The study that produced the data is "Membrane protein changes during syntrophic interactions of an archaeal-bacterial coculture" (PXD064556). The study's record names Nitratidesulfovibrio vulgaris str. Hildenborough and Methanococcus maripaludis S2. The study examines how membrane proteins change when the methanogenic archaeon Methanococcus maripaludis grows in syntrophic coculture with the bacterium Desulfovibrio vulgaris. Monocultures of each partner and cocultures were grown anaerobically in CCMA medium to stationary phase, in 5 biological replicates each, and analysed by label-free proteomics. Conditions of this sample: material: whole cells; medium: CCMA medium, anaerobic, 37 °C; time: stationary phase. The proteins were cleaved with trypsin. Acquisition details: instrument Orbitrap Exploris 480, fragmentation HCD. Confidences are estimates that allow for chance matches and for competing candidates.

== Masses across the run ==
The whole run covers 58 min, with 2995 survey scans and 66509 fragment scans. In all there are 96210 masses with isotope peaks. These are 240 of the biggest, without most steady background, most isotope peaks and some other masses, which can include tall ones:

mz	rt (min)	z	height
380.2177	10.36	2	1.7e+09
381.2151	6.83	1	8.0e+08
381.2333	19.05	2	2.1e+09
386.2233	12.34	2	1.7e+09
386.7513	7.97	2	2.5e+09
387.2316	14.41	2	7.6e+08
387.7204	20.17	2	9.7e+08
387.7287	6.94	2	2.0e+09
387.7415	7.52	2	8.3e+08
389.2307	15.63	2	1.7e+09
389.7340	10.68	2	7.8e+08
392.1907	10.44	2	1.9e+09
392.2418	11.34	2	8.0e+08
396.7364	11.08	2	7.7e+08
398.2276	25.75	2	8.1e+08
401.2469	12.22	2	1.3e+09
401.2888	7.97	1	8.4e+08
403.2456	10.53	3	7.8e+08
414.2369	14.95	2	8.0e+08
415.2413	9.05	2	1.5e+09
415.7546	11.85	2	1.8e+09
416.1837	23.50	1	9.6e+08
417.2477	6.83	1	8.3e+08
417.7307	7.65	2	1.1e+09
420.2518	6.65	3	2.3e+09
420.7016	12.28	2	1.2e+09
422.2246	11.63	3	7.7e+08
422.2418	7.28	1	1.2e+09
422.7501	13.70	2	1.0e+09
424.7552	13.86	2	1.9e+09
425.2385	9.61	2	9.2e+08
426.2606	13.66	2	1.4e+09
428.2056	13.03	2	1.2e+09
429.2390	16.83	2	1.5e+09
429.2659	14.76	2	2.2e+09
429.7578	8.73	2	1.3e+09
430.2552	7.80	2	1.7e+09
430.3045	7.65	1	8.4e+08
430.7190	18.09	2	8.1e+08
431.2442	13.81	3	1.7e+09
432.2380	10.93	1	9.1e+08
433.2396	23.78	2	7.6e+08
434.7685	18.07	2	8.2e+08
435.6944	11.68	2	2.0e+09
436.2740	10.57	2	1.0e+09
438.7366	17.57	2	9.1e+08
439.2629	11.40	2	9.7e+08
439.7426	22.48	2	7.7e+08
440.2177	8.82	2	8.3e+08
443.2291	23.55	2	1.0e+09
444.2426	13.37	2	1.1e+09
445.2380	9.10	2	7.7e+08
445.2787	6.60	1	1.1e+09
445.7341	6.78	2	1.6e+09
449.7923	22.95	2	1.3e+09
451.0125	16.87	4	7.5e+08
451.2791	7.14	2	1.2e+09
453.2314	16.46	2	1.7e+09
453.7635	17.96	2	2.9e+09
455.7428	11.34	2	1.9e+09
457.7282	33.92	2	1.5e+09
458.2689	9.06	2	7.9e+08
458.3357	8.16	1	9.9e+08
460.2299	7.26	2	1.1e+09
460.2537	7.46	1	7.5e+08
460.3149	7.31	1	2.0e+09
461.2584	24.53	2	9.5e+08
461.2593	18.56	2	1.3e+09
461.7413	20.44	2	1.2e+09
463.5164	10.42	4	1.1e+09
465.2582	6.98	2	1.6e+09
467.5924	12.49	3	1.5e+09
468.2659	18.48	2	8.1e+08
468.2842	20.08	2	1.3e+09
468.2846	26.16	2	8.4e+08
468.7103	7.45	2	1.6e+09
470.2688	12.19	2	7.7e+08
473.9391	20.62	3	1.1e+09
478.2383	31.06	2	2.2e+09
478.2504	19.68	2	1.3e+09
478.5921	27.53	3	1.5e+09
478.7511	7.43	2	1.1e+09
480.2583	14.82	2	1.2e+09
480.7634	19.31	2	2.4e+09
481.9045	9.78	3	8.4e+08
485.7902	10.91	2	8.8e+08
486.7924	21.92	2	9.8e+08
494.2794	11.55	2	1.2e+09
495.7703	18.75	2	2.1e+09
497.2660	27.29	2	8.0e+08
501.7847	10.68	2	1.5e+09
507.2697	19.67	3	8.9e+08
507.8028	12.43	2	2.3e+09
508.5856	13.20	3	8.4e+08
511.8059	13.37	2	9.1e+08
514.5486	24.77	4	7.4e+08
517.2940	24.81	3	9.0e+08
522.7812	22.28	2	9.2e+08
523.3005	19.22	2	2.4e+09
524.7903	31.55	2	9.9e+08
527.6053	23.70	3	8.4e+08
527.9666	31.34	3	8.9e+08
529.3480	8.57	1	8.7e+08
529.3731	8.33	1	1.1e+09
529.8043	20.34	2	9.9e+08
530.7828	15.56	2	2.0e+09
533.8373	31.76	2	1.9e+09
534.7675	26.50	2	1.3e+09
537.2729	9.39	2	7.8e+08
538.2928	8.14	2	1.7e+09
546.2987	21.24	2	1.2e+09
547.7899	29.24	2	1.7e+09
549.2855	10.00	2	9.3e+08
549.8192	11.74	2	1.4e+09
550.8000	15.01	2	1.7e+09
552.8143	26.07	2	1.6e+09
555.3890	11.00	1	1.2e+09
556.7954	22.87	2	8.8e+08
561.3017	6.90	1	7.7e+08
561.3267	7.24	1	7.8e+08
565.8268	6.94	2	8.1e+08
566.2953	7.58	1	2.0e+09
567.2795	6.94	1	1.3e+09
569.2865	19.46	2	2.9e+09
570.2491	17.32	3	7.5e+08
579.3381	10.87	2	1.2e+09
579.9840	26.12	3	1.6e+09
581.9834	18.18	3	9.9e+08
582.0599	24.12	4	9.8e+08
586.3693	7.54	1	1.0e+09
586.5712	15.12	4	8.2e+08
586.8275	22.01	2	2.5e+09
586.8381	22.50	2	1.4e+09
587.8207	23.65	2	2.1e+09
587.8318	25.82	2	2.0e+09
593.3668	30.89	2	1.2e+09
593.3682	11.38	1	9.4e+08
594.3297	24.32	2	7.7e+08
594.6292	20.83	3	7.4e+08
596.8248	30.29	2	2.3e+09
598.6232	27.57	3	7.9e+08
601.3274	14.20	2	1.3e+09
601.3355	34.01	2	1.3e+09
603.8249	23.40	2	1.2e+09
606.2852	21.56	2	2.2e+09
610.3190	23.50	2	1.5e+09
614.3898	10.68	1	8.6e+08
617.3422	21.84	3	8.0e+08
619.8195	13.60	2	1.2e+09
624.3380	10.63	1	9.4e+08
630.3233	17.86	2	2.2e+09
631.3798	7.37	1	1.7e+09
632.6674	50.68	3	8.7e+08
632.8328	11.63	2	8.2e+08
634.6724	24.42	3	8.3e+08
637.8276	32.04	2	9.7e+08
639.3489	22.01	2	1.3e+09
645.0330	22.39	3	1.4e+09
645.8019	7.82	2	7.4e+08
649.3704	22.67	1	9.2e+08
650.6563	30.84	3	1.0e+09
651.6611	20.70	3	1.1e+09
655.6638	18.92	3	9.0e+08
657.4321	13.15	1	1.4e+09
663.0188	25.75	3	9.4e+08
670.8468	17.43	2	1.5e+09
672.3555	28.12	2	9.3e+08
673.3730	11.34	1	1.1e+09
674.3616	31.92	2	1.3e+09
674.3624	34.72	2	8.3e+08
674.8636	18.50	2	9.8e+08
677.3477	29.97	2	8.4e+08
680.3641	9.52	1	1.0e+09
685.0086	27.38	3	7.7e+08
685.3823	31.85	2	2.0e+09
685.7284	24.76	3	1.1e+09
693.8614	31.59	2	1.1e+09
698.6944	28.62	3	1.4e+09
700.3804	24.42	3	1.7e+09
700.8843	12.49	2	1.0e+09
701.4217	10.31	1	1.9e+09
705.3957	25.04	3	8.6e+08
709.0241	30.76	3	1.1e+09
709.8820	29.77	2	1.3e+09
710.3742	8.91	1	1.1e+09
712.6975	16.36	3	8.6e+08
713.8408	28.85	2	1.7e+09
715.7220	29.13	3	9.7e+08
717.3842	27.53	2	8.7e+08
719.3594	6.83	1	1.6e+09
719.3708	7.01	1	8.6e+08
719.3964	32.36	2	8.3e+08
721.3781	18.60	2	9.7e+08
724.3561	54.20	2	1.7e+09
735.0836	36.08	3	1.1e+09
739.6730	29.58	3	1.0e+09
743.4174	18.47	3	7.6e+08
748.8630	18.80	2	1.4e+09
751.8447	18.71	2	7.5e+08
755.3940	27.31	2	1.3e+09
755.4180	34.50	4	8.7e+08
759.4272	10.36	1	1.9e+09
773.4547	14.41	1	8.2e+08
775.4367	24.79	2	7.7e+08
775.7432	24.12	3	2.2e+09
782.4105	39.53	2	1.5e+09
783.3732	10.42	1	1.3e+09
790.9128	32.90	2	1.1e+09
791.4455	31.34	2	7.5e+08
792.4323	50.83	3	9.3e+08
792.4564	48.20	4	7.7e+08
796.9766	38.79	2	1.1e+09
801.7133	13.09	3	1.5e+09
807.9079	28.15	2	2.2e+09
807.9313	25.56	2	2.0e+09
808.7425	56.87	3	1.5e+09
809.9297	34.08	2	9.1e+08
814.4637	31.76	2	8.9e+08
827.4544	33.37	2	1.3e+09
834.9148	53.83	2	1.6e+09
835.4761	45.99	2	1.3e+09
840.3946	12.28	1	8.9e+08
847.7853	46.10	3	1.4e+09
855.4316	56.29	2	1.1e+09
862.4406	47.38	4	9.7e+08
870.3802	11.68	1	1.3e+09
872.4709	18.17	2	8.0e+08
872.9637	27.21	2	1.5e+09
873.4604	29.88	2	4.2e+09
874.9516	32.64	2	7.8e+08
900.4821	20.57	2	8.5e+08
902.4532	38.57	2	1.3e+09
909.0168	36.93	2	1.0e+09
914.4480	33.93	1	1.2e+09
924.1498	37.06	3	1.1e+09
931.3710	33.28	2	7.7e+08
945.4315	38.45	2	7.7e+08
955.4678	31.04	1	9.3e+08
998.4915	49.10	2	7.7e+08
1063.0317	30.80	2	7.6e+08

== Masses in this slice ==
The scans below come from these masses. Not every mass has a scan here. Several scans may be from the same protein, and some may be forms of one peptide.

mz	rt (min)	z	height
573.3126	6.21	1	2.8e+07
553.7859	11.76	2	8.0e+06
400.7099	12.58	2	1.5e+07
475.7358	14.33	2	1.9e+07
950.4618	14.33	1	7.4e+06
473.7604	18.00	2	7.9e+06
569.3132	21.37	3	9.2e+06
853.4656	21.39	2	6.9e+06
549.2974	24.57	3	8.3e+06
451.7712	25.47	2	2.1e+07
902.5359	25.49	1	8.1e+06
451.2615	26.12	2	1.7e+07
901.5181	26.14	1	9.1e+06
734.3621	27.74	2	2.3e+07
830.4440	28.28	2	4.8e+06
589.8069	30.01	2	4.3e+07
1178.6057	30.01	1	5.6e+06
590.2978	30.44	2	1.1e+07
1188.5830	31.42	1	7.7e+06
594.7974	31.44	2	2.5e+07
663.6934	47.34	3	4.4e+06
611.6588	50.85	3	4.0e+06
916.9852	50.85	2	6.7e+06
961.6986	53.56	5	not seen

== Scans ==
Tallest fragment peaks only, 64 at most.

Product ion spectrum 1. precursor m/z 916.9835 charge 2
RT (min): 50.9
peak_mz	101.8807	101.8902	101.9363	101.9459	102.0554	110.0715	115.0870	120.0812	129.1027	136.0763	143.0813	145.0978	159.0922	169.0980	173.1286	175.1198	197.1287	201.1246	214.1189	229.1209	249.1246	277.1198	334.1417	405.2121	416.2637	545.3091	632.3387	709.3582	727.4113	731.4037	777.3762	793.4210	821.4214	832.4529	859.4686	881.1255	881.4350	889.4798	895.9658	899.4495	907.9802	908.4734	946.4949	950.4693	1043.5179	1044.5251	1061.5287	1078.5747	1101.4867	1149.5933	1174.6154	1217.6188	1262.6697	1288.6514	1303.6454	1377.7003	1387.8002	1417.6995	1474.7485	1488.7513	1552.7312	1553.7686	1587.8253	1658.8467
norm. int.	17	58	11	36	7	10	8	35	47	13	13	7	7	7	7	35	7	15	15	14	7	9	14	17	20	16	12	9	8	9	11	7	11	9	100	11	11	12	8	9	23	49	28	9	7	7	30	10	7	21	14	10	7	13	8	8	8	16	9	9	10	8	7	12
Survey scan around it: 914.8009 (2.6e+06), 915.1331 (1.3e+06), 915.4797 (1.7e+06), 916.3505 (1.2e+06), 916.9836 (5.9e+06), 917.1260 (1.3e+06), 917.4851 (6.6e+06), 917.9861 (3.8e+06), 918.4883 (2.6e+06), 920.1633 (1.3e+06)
Best candidate: DLIGSLQREFEEAVAR
Assignment confidence: 99%
Fragment ions: 175.12 y_1 | 416.26 y_4 | 545.31 y_5 | 821.42 y_7 | 950.47 y_8 | 859.47 y_15++ | 229.12 b_2 | 727.41 b_7 | 1288.65 b_11 | 1417.70 b_12 | 709.36 b_12++ | 1488.75 b_13 | 1587.83 b_14 | 1658.85 b_15 | 1217.62 y_10-NH3 | 1474.75 y_13-NH3 | 201.12 a_2 | 907.98 precursor-H2O++ | 908.47 precursor-NH3++ | 249.12 int EF-CO | 277.12 int EF | 102.06 immonium E | 120.08 immonium F

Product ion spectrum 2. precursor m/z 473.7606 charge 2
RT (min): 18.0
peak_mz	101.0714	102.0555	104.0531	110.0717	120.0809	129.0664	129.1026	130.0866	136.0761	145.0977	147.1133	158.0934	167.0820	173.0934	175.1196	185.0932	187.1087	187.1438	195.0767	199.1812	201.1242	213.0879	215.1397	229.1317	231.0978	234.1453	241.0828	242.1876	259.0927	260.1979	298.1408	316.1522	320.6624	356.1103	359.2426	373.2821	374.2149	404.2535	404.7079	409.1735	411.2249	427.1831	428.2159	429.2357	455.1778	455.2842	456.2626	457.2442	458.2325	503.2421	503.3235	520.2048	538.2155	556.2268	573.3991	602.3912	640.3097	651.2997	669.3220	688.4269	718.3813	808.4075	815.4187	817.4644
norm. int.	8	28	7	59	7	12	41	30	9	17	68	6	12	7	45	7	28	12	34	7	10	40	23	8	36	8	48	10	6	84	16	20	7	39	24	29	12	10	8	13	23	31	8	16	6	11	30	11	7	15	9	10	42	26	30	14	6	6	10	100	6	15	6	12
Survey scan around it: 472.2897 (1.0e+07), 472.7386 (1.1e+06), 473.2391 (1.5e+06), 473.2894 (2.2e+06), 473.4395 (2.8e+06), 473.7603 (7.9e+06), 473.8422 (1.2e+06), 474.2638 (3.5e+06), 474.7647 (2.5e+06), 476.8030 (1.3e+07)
Best candidate: EEDVTIIK
Assignment confidence: 99%
Fragment ions: 147.11 y_1 | 260.20 y_2 | 373.28 y_3 | 573.40 y_5 | 688.43 y_6 | 817.46 y_7 | 259.09 b_2 | 129.10 y_1-H2O | 130.09 y_1-NH3 | 242.19 y_2-H2O | 241.08 b_2-H2O | 356.11 b_3-H2O | 455.18 b_4-H2O | 556.23 b_5-H2O | 102.06 a_1 | 231.10 a_2 | 187.14 int TI-CO | 201.12 int VT | 215.14 int TI | 298.14 int DVT-H2O | 316.15 int DVT | 429.24 int DVTI

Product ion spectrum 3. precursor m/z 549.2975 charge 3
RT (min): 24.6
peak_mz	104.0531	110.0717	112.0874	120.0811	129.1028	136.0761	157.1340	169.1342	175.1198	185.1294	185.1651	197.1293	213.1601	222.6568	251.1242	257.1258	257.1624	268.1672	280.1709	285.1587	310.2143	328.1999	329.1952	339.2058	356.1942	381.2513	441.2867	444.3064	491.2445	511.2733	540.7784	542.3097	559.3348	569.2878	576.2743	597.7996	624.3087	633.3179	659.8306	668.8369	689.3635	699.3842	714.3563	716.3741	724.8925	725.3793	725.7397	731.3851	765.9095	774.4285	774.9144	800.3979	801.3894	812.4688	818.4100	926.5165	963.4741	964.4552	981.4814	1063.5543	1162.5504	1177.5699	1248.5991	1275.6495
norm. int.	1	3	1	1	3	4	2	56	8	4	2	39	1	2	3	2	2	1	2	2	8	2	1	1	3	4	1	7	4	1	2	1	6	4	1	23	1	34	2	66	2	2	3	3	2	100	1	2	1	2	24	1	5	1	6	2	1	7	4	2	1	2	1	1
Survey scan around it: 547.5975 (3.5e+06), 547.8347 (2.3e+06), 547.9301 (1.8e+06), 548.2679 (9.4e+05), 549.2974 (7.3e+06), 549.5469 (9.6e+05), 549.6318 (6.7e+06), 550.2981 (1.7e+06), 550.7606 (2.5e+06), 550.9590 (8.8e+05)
Best candidate: PVIAAGGVYSGDDIRR
Assignment confidence: 99%
Fragment ions: 175.12 y_1 | 444.31 y_3 | 222.66 y_3++ | 559.33 y_4 | 280.17 y_4++ | 731.39 y_6 | 818.41 y_7 | 981.48 y_8 | 491.24 y_8++ | 540.78 y_9++ | 569.29 y_10++ | 597.80 y_11++ | 633.32 y_12++ | 668.84 y_13++ | 725.38 y_14++ | 774.91 y_15++ | 197.13 b_2 | 310.21 b_3 | 381.25 b_4 | 542.31 y_4-NH3 | 714.36 y_6-NH3 | 800.40 y_7-H2O | 801.39 y_7-NH3 | 963.47 y_8-H2O | 964.46 y_8-NH3 | 1177.57 y_11-NH3 | 1248.60 y_12-NH3 | 624.31 y_12-H2O++ | 659.83 y_13-H2O++ | 716.37 y_14-H2O++ | 765.91 y_15-H2O++ | 169.13 a_2 | 157.13 int IA-CO | 185.13 int IA | 185.17 int VI-CO | 213.16 int VI | 257.13 int AAGG | 285.16 int AGGV | 112.09 immonium R-NH3 | 136.08 immonium Y

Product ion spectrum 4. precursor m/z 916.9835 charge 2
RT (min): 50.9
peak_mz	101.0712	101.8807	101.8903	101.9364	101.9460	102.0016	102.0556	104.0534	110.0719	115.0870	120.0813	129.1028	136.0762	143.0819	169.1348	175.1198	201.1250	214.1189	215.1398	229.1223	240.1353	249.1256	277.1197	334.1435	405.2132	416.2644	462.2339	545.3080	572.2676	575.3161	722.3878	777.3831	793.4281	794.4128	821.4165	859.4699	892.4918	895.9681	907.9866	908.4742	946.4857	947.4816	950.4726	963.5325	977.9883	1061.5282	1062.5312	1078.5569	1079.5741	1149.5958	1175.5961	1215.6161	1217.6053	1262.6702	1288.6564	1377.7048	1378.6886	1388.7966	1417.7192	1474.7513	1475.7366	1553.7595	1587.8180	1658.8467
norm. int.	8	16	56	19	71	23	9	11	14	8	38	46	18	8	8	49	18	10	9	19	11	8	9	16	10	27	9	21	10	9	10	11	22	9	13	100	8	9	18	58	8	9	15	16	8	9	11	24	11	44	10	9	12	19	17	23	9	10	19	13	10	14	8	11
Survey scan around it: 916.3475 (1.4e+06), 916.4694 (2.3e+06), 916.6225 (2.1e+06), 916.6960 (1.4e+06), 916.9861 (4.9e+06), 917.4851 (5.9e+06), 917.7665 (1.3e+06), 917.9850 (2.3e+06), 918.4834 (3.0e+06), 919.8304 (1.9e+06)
The same precursor as scan 1 and at about the same time. Recurring here: that scan's b_14, b_15, y_1, y_4, y_5, y_7, y_8 and y_15++.
Best candidate: DLIGSLQREFEEAVAR
Assignment confidence: 99%
Fragment ions: 175.12 y_1 | 416.26 y_4 | 545.31 y_5 | 821.42 y_7 | 950.47 y_8 | 859.47 y_15++ | 229.12 b_2 | 1288.66 b_11 | 1417.72 b_12 | 1587.82 b_14 | 794.41 b_14++ | 1658.85 b_15 | 1217.61 y_10-NH3 | 1474.75 y_13-NH3 | 201.13 a_2 | 907.99 precursor-H2O++ | 908.47 precursor-NH3++ | 101.07 immonium Q | 102.06 immonium E | 120.08 immonium F
Further peaks fit a co-eluting peptide: LGSAQDIADAVAFLASER (2+), giving 462.23 y_4 | 572.27 b_6 | 575.32 y_5 | 722.39 y_6 | 793.43 y_7 | 892.49 y_8 | 963.53 y_9 | 1078.56 y_10 | 1149.60 y_11 | 1377.70 y_13

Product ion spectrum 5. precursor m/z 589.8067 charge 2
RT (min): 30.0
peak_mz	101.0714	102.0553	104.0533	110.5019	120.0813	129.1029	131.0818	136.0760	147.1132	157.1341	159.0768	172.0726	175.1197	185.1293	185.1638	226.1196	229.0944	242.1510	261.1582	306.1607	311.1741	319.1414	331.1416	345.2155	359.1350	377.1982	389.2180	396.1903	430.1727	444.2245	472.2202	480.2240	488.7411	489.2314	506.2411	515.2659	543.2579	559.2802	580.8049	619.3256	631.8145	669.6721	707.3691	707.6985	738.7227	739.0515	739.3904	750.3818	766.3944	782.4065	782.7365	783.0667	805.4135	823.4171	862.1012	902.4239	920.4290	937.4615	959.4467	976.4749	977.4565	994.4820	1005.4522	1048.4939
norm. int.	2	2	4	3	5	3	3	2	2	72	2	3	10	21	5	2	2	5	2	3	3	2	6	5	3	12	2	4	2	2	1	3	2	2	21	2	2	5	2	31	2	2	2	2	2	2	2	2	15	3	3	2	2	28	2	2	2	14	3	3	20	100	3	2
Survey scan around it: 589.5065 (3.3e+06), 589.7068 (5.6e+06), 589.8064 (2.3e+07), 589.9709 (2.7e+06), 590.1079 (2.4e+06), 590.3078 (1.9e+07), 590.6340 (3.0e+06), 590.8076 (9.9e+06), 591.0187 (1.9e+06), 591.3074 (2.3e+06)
Best candidate: AIGNGFIEAMR
Assignment confidence: 99%
Fragment ions: 175.12 y_1 | 306.16 y_2 | 377.20 y_3 | 506.24 y_4 | 619.33 y_5 | 766.39 y_6 | 823.42 y_7 | 937.46 y_8 | 994.48 y_9 | 185.13 b_2 | 242.15 b_3 | 805.41 y_7-H2O | 920.43 y_8-NH3 | 976.47 y_9-H2O | 977.46 y_9-NH3 | 488.74 y_9-H2O++ | 489.23 y_9-NH3++ | 396.19 b_5-NH3 | 543.26 b_6-NH3 | 157.13 a_2 | 580.80 precursor-H2O++ | 172.07 int GN | 229.09 int GNG | 319.14 int NGF | 102.06 immonium E | 104.05 immonium M | 120.08 immonium F

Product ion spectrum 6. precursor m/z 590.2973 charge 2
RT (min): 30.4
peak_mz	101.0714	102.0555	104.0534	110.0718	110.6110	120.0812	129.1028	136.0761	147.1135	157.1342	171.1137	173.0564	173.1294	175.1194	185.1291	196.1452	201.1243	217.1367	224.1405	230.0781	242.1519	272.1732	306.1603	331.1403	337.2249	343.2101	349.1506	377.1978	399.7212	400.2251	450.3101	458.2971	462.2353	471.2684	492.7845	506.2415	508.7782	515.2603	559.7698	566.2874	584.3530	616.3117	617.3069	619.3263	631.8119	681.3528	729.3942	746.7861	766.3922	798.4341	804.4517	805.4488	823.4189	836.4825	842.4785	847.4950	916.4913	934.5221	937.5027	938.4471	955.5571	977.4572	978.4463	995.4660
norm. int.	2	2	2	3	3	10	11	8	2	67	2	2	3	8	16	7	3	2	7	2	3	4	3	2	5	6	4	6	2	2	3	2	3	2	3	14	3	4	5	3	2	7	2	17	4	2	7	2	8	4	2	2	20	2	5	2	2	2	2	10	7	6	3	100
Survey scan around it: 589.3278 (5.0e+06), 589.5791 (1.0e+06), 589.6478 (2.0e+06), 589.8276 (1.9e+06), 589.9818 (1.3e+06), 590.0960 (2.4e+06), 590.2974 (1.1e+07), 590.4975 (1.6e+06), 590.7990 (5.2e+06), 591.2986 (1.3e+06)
Against scan 5, the neutral mass is about 0.98 Da heavier. The peaks in common include scan 5's b_3, y_1, y_2, y_3, y_4, y_5, y_6 and y_7. Shifted by that mass: scan 5's y_8 to 938.45, y_9 to 995.47.
Best candidate: AIGN(deam)GFIEAMR
Assignment confidence: 99%
Fragment ions: 175.12 y_1 | 306.16 y_2 | 377.20 y_3 | 506.24 y_4 | 619.33 y_5 | 766.39 y_6 | 823.42 y_7 | 938.45 y_8 | 995.47 y_9 | 185.13 b_2 | 242.15 b_3 | 977.46 y_9-H2O | 978.45 y_9-NH3 | 224.14 b_3-H2O | 157.13 a_2 | 171.11 int IG | 173.06 int GN(deam) | 230.08 int GN(deam)G | 102.06 immonium E | 104.05 immonium M | 120.08 immonium F

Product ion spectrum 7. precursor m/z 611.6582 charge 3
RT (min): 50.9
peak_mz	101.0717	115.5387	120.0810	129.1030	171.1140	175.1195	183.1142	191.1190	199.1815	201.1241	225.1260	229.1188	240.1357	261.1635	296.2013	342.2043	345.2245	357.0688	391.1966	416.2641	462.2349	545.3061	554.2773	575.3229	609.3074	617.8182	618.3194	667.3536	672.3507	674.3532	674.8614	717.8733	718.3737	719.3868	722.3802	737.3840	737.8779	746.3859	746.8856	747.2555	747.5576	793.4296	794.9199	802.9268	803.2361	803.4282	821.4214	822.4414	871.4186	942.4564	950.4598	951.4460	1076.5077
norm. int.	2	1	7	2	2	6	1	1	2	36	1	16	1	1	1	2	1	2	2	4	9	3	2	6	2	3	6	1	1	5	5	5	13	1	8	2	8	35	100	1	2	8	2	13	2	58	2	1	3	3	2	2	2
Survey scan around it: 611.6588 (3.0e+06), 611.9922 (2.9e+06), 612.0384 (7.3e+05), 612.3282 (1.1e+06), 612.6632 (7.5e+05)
Same neutral mass as scan 1, at another charge and at about the same time. Recurring here: scan 1's b_2, y_1, y_4, y_5, y_7 and y_8.
Best candidate: DLIGSLQREFEEAVAR
Assignment confidence: 99%
Fragment ions: 175.12 y_1 | 345.22 y_3 | 416.26 y_4 | 545.31 y_5 | 674.35 y_6 | 821.42 y_7 | 950.46 y_8 | 617.82 y_10++ | 717.87 y_12++ | 746.39 y_13++ | 802.93 y_14++ | 229.12 b_2 | 342.20 b_3 | 609.31 y_10-NH3++ | 737.38 y_13-H2O++ | 737.88 y_13-NH3++ | 201.12 a_2 | 101.07 immonium Q | 120.08 immonium F
Further peaks fit a co-eluting peptide: LGSAQDIADAVAFLASER (3+), giving 171.11 b_2 | 391.20 y_3 | 462.23 y_4 | 871.42 b_9 | 942.46 b_10

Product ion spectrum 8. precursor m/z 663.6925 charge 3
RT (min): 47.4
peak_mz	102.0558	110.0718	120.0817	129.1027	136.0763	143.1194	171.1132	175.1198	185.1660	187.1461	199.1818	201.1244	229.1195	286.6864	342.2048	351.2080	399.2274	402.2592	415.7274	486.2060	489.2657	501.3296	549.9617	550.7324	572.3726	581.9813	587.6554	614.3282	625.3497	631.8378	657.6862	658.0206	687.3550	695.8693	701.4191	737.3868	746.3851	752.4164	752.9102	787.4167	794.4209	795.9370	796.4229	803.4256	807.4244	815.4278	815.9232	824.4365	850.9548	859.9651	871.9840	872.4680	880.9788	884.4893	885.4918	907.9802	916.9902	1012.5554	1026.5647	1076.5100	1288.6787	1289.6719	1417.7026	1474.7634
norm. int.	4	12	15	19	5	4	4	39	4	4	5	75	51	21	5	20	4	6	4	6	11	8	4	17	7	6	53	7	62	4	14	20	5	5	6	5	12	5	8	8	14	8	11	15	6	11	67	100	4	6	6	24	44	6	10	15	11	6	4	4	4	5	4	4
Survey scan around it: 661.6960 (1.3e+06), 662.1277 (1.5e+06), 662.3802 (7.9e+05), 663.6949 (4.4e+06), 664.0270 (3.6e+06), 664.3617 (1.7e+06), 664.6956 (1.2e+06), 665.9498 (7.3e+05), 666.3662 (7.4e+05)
Relative to scan 7, this peptide measures about 156.10 Da heavier. Shared peaks include that scan's b_2, b_3 and y_1. Moved by the same mass, divided by the ion's charge: that scan's y_3 to 501.33 (y_4 here), y_4 to 572.37 (y_5 here), y_5 to 701.42 (y_6 here), y_10++ to 695.87 (y_11++ here), y_12++ to 795.94 (y_13++ here).
Best candidate: DLIGSLQREFEEAVARR
Assignment confidence: 99%
Fragment ions: 175.12 y_1 | 402.26 y_3 | 501.33 y_4 | 572.37 y_5 | 286.69 y_5++ | 701.42 y_6 | 351.21 y_6++ | 415.73 y_7++ | 489.27 y_8++ | 631.84 y_10++ | 695.87 y_11++ | 752.42 y_12++ | 795.94 y_13++ | 824.44 y_14++ | 549.96 y_14+++ | 880.98 y_15++ | 587.66 y_15+++ | 625.35 y_16+++ | 229.12 b_2 | 342.20 b_3 | 399.23 b_4 | 1012.56 b_9 | 1288.68 b_11 | 1417.70 b_12 | 794.42 b_14++ | 907.98 b_16++ | 687.36 y_11-NH3++ | 787.42 y_13-NH3++ | 815.43 y_14-H2O++ | 815.92 y_14-NH3++ | 871.98 y_15-H2O++ | 872.47 y_15-NH3++ | 201.12 a_2 | 657.69 precursor-H2O+++ | 658.02 precursor-NH3+++ | 143.12 int IG-CO | 171.11 int IG | 102.06 immonium E | 120.08 immonium F | 1289.67 b_11 iso1

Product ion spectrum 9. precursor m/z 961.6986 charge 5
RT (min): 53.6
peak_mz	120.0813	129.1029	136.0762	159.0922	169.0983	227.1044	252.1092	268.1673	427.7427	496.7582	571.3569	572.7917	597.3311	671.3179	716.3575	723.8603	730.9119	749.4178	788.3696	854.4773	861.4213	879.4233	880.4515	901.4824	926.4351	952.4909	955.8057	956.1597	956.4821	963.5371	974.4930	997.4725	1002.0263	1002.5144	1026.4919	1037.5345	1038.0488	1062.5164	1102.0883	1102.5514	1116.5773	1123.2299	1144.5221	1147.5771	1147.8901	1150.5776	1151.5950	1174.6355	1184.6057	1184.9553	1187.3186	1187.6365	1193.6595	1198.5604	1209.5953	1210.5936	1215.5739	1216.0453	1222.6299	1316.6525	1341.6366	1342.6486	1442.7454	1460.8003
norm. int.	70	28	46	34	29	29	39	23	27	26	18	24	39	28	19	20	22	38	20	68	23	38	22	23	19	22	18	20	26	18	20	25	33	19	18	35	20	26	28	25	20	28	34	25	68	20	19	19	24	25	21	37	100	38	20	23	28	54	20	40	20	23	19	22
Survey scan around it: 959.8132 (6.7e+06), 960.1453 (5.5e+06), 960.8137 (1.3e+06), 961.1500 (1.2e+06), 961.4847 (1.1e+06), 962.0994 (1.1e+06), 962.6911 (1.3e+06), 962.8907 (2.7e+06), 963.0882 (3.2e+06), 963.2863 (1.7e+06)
Best candidate: no confident match

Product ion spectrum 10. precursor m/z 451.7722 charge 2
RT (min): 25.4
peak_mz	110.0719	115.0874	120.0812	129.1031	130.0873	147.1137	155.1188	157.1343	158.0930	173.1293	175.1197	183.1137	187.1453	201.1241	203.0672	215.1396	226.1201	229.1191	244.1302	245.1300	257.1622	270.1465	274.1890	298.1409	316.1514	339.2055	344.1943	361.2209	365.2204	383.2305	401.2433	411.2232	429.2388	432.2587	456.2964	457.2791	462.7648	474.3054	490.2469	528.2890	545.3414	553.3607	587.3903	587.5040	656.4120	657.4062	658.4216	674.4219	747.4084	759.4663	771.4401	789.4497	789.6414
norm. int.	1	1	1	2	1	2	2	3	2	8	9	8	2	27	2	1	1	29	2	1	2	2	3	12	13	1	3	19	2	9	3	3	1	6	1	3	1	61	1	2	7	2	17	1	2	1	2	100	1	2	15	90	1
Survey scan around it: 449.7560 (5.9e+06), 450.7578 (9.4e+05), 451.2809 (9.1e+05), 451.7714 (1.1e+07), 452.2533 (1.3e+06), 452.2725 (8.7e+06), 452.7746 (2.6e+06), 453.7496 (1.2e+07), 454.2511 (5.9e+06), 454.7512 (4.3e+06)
Best candidate: IDSILSVR
Assignment confidence: 99%
Fragment ions: 175.12 y_1 | 274.19 y_2 | 361.22 y_3 | 474.31 y_4 | 587.39 y_5 | 674.42 y_6 | 789.45 y_7 | 229.12 b_2 | 316.15 b_3 | 429.24 b_4 | 158.09 y_1-NH3 | 257.16 y_2-NH3 | 344.19 y_3-NH3 | 456.30 y_4-H2O | 457.28 y_4-NH3 | 656.41 y_6-H2O | 771.44 y_7-H2O | 298.14 b_3-H2O | 411.22 b_4-H2O | 201.12 a_2 | 401.24 a_4 | 203.07 int DS

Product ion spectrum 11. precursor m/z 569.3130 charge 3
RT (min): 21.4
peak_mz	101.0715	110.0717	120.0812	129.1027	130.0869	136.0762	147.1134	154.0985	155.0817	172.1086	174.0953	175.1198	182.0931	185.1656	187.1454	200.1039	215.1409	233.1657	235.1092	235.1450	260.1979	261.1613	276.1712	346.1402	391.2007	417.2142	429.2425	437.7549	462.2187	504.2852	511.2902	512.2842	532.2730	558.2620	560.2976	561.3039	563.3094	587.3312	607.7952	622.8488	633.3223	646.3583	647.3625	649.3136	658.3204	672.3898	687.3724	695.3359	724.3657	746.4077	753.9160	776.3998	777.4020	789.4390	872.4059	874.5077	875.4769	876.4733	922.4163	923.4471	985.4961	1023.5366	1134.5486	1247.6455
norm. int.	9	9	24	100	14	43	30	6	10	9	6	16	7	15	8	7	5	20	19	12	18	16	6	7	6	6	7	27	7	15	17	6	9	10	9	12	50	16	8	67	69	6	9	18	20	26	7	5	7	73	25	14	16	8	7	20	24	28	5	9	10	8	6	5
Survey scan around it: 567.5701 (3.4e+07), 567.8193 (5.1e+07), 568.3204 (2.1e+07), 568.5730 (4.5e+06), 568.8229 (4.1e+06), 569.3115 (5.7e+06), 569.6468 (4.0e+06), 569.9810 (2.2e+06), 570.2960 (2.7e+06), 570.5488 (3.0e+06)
Best candidate: QAYVAAREEDVTIIK
Assignment confidence: 99%
Fragment ions: 147.11 y_1 | 260.20 y_2 | 187.15 y_3++ | 587.33 y_10++ | 622.85 y_11++ | 672.39 y_12++ | 753.92 y_13++ | 789.44 y_14++ | 200.10 b_2 | 129.10 y_1-H2O | 130.09 y_1-NH3 | 182.09 b_2-H2O | 346.14 b_3-NH3 | 558.26 b_10-H2O++ | 607.80 b_11-H2O++ | 658.32 b_12-H2O++ | 101.07 a_1 | 172.11 a_2 | 563.31 precursor-H2O+++ | 136.08 immonium Y

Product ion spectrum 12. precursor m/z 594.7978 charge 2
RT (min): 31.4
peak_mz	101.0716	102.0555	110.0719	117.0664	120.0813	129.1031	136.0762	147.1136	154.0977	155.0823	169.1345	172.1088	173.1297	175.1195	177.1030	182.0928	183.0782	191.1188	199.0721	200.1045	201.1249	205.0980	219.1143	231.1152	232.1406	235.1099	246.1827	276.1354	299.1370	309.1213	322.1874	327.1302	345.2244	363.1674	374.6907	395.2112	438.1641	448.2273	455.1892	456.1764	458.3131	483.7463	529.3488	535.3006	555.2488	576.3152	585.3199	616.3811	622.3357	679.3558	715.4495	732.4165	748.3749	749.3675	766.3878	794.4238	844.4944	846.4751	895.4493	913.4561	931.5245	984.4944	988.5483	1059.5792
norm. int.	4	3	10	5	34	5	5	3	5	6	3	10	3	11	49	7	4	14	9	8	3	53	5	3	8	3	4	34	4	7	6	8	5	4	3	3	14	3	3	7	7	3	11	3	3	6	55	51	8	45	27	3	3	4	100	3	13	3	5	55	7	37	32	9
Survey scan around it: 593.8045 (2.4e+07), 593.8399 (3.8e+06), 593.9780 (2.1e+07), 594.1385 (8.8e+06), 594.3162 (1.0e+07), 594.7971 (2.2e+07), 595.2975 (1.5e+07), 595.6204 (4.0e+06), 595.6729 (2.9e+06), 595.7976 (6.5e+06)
Best candidate: GFAFSGSNVFR
Assignment confidence: 99%
Fragment ions: 175.12 y_1 | 322.19 y_2 | 535.30 y_4 | 622.34 y_5 | 679.36 y_6 | 766.39 y_7 | 913.46 y_8 | 984.49 y_9 | 205.10 b_2 | 276.14 b_3 | 748.37 y_7-H2O | 749.37 y_7-NH3 | 374.69 y_7-H2O++ | 895.45 y_8-H2O | 448.23 y_8-H2O++ | 483.75 y_9-H2O++ | 177.10 a_2 | 191.12 int FA-CO | 219.11 int FA | 235.11 int FS | 363.17 int AFSG | 120.08 immonium F

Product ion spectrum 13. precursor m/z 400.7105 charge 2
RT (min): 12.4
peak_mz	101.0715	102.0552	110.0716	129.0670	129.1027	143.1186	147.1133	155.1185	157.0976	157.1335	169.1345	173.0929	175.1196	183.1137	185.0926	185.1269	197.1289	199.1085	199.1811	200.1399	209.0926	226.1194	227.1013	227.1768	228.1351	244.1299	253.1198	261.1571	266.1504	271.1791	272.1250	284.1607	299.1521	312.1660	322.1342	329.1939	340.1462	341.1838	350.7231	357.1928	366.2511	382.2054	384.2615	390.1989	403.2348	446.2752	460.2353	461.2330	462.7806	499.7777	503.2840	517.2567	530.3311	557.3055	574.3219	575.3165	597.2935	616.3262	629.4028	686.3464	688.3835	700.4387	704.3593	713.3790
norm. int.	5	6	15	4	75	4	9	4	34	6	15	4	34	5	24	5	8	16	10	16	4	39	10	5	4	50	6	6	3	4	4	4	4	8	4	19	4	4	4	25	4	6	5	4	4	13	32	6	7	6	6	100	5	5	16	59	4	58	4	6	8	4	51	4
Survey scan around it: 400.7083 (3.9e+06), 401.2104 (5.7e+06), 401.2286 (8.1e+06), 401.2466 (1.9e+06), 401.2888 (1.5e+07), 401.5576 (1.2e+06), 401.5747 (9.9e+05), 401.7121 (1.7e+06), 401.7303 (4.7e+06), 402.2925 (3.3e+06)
Best candidate: SPVGMPGR
Assignment confidence: 99%
Fragment ions: 175.12 y_1 | 329.19 y_3 | 460.24 y_4 | 517.26 y_5 | 616.33 y_6 | 713.38 y_7 | 357.19 y_7++ | 185.09 b_2 | 284.16 b_3 | 341.18 b_4 | 312.17 y_3-NH3 | 266.15 b_3-H2O | 157.10 a_2

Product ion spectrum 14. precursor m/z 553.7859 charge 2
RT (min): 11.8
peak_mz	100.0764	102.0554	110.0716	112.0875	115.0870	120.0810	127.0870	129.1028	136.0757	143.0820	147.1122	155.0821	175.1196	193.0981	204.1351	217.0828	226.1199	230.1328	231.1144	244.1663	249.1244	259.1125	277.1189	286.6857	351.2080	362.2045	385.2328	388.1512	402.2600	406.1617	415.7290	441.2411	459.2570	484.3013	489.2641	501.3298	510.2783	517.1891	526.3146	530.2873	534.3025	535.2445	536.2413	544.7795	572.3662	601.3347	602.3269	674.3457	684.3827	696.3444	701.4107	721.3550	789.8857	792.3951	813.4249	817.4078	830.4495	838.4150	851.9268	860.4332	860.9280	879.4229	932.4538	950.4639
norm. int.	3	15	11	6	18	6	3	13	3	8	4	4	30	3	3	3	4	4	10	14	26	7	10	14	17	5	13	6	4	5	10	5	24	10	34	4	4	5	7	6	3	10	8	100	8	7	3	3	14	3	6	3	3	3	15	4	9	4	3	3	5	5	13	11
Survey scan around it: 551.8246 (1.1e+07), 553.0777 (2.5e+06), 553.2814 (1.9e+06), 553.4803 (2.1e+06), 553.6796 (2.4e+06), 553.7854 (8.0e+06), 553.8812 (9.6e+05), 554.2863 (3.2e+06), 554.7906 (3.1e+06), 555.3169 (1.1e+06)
Relative to scan 8, the neutral mass is about 882.50 Da lighter. Shared peaks include that scan's y_3, y_4, y_5, y_5++, y_6, y_6++, y_7++ and y_8++.
Best candidate: EFEEAVARR
Assignment confidence: 99%
Fragment ions: 175.12 y_1 | 402.26 y_3 | 501.33 y_4 | 572.37 y_5 | 286.69 y_5++ | 701.41 y_6 | 351.21 y_6++ | 830.45 y_7 | 415.73 y_7++ | 489.26 y_8++ | 277.12 b_2 | 406.16 b_3 | 932.45 b_8 | 385.23 y_3-NH3 | 484.30 y_4-NH3 | 684.38 y_6-NH3 | 813.42 y_7-NH3 | 259.11 b_2-H2O | 388.15 b_3-H2O | 517.19 b_4-H2O | 102.06 a_1 | 249.12 a_2 | 544.78 precursor-H2O++ | 112.09 immonium R-NH3 | 120.08 immonium F
Further peaks fit a co-eluting peptide: AAATLHASDIRHESTTGPQSEAAPGTGK (5+), giving 143.08 b_2 | 147.11 y_1 | 204.14 y_2 | 362.20 y_4 | 459.26 y_5 | 601.33 y_7 | 817.41 y_9 | 838.42 b_9

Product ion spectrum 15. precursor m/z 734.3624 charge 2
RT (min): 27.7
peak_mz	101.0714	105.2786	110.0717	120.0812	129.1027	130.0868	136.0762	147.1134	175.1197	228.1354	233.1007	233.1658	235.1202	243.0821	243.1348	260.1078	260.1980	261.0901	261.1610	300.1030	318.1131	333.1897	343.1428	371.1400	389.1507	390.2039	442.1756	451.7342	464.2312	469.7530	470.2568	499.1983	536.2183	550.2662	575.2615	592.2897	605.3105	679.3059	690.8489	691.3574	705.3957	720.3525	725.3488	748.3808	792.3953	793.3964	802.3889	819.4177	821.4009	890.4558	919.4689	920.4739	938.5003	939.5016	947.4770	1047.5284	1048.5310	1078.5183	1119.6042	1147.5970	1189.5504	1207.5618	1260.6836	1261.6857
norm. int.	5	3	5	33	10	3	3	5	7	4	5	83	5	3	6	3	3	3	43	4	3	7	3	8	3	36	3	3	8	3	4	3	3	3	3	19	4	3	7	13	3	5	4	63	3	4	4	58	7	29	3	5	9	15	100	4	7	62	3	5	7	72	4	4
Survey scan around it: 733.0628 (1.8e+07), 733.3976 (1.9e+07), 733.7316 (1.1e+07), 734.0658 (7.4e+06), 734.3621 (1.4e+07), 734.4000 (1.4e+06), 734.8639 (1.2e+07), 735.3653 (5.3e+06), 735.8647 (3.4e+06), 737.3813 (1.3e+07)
Best candidate: FIEMGAAGVQMGTR
Assignment confidence: 99%
Fragment ions: 175.12 y_1 | 333.19 y_3 | 464.23 y_4 | 592.29 y_5 | 691.36 y_6 | 748.38 y_7 | 819.42 y_8 | 890.46 y_9 | 947.48 y_10 | 1078.52 y_11 | 1207.56 y_12 | 261.16 b_2 | 390.20 b_3 | 575.26 y_5-NH3 | 802.39 y_8-NH3 | 1189.55 y_12-H2O | 233.17 a_2 | 725.35 precursor-H2O++ | 228.14 int VQ | 243.08 int EM-H2O | 243.13 int IE | 260.11 int QM | 261.09 int EM | 300.10 int EMG-H2O | 318.11 int EMG | 389.15 int EMGA | 101.07 immonium Q | 120.08 immonium F
Further peaks fit a co-eluting peptide: RGDYLGGTVQVIPHVTDEIK (3+), giving 147.11 y_1 | 260.20 y_2 | 605.31 b_5 | 919.47 b_9 | 938.50 y_8 | 1047.53 b_10

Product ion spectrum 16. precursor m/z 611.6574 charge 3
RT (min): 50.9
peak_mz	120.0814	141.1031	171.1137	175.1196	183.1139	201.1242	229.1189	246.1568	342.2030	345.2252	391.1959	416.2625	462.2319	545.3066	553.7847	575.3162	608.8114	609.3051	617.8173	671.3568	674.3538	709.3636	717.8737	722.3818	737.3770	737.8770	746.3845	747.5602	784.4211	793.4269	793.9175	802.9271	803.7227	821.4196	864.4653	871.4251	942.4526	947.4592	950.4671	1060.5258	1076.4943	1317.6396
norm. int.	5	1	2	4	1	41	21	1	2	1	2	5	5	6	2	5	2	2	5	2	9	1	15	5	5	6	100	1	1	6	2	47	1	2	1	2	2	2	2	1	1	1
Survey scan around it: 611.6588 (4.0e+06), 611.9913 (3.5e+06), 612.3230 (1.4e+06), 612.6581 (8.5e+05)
Same neutral mass as scan 1, at another charge and at about the same time. Recurring here: that scan's b_2, y_1, y_4, y_5, y_7 and y_8.
Best candidate: DLIGSLQREFEEAVAR
Assignment confidence: 99%
Fragment ions: 175.12 y_1 | 246.16 y_2 | 345.23 y_3 | 416.26 y_4 | 545.31 y_5 | 674.35 y_6 | 821.42 y_7 | 950.47 y_8 | 553.78 y_9++ | 617.82 y_10++ | 717.87 y_12++ | 746.38 y_13++ | 802.93 y_14++ | 229.12 b_2 | 342.20 b_3 | 608.81 y_10-H2O++ | 609.31 y_10-NH3++ | 737.38 y_13-H2O++ | 737.88 y_13-NH3++ | 793.92 y_14-H2O++ | 201.12 a_2 | 120.08 immonium F
Further peaks fit a co-eluting peptide: LGSAQDIADAVAFLASER (3+), giving 171.11 b_2 | 391.20 y_3 | 462.23 y_4 | 575.32 y_5 | 722.38 y_6 | 793.43 y_7 | 871.43 b_9 | 942.45 b_10

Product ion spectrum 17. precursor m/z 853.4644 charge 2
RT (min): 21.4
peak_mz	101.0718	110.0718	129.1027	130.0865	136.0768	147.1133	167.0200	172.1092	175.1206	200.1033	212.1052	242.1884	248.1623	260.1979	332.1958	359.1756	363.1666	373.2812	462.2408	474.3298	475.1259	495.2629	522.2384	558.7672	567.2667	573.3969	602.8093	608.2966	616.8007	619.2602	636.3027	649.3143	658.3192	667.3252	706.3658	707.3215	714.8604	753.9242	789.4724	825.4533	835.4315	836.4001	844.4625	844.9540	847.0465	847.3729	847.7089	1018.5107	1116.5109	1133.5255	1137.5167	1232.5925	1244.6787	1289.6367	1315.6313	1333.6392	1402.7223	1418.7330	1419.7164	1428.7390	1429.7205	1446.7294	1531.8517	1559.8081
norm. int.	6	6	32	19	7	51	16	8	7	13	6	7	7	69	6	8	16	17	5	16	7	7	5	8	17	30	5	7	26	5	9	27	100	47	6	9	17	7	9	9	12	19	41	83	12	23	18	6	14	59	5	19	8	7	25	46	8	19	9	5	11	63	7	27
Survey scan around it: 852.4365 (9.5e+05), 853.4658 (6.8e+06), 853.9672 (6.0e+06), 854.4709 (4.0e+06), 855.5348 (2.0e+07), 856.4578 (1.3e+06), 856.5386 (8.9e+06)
Same neutral mass as scan 11, at another charge and at about the same time. The peaks in common include that scan's b_2, y_1 and y_2.
Best candidate: QAYVAAREEDVTIIK
Assignment confidence: 99%
Fragment ions: 147.11 y_1 | 260.20 y_2 | 373.28 y_3 | 474.33 y_4 | 573.40 y_5 | 1244.68 y_11 | 200.10 b_2 | 363.17 b_3 | 462.24 b_4 | 1133.53 b_10 | 567.27 b_10++ | 1232.59 b_11 | 616.80 b_11++ | 1333.64 b_12 | 667.33 b_12++ | 1446.73 b_13 | 1559.81 b_14 | 129.10 y_1-H2O | 130.09 y_1-NH3 | 242.19 y_2-H2O | 1116.51 b_10-NH3 | 1315.63 b_12-H2O | 658.32 b_12-H2O++ | 714.86 b_13-H2O++ | 101.07 a_1 | 172.11 a_2 | 1418.73 a_13 | 844.46 precursor-H2O++ | 844.95 precursor-NH3++ | 136.08 immonium Y

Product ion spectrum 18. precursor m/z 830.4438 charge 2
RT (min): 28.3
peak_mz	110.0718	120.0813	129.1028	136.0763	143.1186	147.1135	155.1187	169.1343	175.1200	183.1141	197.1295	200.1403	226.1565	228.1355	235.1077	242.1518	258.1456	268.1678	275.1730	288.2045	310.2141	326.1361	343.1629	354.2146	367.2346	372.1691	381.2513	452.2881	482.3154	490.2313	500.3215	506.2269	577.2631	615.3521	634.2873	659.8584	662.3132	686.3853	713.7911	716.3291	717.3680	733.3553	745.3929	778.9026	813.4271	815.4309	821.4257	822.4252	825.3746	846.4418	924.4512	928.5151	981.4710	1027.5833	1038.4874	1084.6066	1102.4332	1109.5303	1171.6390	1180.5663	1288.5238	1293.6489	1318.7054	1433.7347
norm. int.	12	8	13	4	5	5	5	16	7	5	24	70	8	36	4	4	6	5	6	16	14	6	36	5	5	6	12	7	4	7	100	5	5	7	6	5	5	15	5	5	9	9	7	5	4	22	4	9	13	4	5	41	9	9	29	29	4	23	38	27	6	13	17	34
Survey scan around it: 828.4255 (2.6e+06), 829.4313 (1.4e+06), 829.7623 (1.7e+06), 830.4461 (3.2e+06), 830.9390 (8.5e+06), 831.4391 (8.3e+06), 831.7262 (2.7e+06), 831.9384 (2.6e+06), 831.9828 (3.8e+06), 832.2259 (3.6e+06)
Best candidate: AVPVIAAGGVYSGDDIR
Assignment confidence: 99%
Fragment ions: 175.12 y_1 | 288.20 y_2 | 662.31 y_6 | 825.37 y_7 | 924.45 y_8 | 981.47 y_9 | 1038.49 y_10 | 1109.53 y_11 | 1180.57 y_12 | 1293.65 y_13 | 745.39 y_15++ | 268.17 b_3 | 367.23 b_4 | 143.12 a_2 | 136.08 immonium Y

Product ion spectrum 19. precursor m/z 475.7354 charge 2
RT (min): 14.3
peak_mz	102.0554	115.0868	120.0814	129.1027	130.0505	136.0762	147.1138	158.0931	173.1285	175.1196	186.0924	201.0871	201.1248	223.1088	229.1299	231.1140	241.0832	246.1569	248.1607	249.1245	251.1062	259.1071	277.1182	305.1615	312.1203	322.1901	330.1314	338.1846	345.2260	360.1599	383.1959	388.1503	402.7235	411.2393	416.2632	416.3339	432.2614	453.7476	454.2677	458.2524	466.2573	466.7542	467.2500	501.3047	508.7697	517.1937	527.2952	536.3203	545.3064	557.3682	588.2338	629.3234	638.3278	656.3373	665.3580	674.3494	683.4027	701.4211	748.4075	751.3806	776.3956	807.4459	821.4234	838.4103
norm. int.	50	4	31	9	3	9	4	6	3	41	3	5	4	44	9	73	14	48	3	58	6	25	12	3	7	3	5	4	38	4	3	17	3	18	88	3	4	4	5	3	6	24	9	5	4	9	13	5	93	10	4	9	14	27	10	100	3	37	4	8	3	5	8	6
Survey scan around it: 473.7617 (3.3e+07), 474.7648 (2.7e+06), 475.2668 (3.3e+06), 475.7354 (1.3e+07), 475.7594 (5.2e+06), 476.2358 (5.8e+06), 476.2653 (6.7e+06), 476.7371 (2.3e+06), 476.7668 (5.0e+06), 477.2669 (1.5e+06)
Compared with scan 14, this peptide measures about 156.10 Da lighter. The peaks in common include scan 14's b_2 and y_1. Shifted by that mass: that scan's y_3 to 246.16 (y_2 here), y_4 to 345.23 (y_3 here), y_5 to 416.26 (y_4 here), y_6 to 545.31 (y_5 here), y_7 to 674.35 (y_6 here).
Best candidate: EFEEAVAR
Assignment confidence: 99%
Fragment ions: 175.12 y_1 | 246.16 y_2 | 345.23 y_3 | 416.26 y_4 | 545.31 y_5 | 674.35 y_6 | 821.42 y_7 | 277.12 b_2 | 158.09 y_1-NH3 | 229.13 y_2-NH3 | 527.30 y_5-H2O | 656.34 y_6-H2O | 259.11 b_2-H2O | 388.15 b_3-H2O | 517.19 b_4-H2O | 588.23 b_5-H2O | 102.06 a_1 | 249.12 a_2 | 201.09 int EA | 312.12 int EEA-H2O | 330.13 int EEA | 120.08 immonium F

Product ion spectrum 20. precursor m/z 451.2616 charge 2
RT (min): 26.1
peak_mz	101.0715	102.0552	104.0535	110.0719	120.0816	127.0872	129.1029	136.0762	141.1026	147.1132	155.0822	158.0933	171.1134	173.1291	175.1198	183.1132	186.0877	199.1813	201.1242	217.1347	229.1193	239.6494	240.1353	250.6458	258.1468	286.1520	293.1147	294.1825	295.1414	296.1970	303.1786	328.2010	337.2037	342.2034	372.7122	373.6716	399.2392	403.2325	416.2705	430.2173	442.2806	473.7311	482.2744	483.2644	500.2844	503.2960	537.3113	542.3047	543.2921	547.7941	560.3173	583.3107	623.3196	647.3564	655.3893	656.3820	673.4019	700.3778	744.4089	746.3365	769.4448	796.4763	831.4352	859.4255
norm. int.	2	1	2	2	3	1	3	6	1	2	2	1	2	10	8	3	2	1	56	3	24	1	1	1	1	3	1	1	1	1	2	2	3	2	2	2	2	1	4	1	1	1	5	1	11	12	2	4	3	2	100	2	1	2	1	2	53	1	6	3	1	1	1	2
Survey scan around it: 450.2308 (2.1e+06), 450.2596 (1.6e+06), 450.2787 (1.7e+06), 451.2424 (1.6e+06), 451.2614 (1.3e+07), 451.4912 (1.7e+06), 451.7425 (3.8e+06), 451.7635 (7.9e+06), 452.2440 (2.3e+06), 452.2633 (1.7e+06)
Compared with scan 16, this peptide measures about 931.44 Da lighter. Shared peaks include that scan's b_2, b_3 and y_1. Shifted by that mass, divided by the ion's charge: that scan's y_14++ to 337.20 (y_6++ here).
Best candidate: DLIGSLQR
Assignment confidence: 98%
Fragment ions: 175.12 y_1 | 303.18 y_2 | 503.30 y_4 | 560.32 y_5 | 673.40 y_6 | 337.20 y_6++ | 229.12 b_2 | 342.20 b_3 | 158.09 y_1-NH3 | 286.15 y_2-NH3 | 399.24 y_3-NH3 | 542.30 y_5-H2O | 543.29 y_5-NH3 | 655.39 y_6-H2O | 328.20 y_6-H2O++ | 201.12 a_2 | 171.11 int IG | 240.14 int IGS-H2O | 258.15 int IGS | 101.07 immonium Q

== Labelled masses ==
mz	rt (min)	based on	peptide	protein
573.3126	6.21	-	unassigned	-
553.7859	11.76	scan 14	EFEEAVARR	Oxidoreductase, 2-nitropropane dioxygenase family (Q72AD3)
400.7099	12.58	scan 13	SPVGMPGR	Oxidoreductase, 2-nitropropane dioxygenase family (Q72AD3)
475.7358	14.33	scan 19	EFEEAVAR	Oxidoreductase, 2-nitropropane dioxygenase family (Q72AD3)
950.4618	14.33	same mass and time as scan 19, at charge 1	EFEEAVAR	Oxidoreductase, 2-nitropropane dioxygenase family (Q72AD3)
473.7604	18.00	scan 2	EEDVTIIK	Oxidoreductase, 2-nitropropane dioxygenase family (Q72AD3)
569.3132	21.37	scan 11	QAYVAAREEDVTIIK	Oxidoreductase, 2-nitropropane dioxygenase family (Q72AD3)
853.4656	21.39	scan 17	QAYVAAREEDVTIIK	Oxidoreductase, 2-nitropropane dioxygenase family (Q72AD3)
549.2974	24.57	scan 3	PVIAAGGVYSGDDIRR	Oxidoreductase, 2-nitropropane dioxygenase family (Q72AD3)
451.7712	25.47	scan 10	IDSILSVR	Oxidoreductase, 2-nitropropane dioxygenase family (Q72AD3)
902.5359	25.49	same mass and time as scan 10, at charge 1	IDSILSVR	Oxidoreductase, 2-nitropropane dioxygenase family (Q72AD3)
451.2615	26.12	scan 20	DLIGSLQR	Oxidoreductase, 2-nitropropane dioxygenase family (Q72AD3)
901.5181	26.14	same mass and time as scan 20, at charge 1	DLIGSLQR	Oxidoreductase, 2-nitropropane dioxygenase family (Q72AD3)
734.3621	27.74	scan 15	FIEMGAAGVQMGTR	Oxidoreductase, 2-nitropropane dioxygenase family (Q72AD3)
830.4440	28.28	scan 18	AVPVIAAGGVYSGDDIR	Oxidoreductase, 2-nitropropane dioxygenase family (Q72AD3)
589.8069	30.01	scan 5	AIGNGFIEAMR	Oxidoreductase, 2-nitropropane dioxygenase family (Q72AD3)
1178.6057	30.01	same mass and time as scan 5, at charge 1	AIGNGFIEAMR	Oxidoreductase, 2-nitropropane dioxygenase family (Q72AD3)
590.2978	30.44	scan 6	AIGN(deam)GFIEAMR	Oxidoreductase, 2-nitropropane dioxygenase family (Q72AD3)
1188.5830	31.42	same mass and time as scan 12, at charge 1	GFAFSGSNVFR	Oxidoreductase, 2-nitropropane dioxygenase family (Q72AD3)
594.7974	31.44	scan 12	GFAFSGSNVFR	Oxidoreductase, 2-nitropropane dioxygenase family (Q72AD3)
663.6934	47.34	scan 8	DLIGSLQREFEEAVARR	Oxidoreductase, 2-nitropropane dioxygenase family (Q72AD3)
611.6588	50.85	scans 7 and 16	DLIGSLQREFEEAVAR	Oxidoreductase, 2-nitropropane dioxygenase family (Q72AD3)
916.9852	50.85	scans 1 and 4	DLIGSLQREFEEAVAR	Oxidoreductase, 2-nitropropane dioxygenase family (Q72AD3)
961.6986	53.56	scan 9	unassigned	-

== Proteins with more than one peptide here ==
- Scans 1, 2, 3, 4, 5, 6, 7, 8, 10, 11, 12, 13, 14, 15, 16, 17, 18, 19 and 20: 14 peptides of Oxidoreductase, 2-nitropropane dioxygenase family (DVU_2064, Q72AD3, Nitratidesulfovibrio vulgaris). These scans cover residues 212-243, 258-291 and 332-367 of its 373 residues.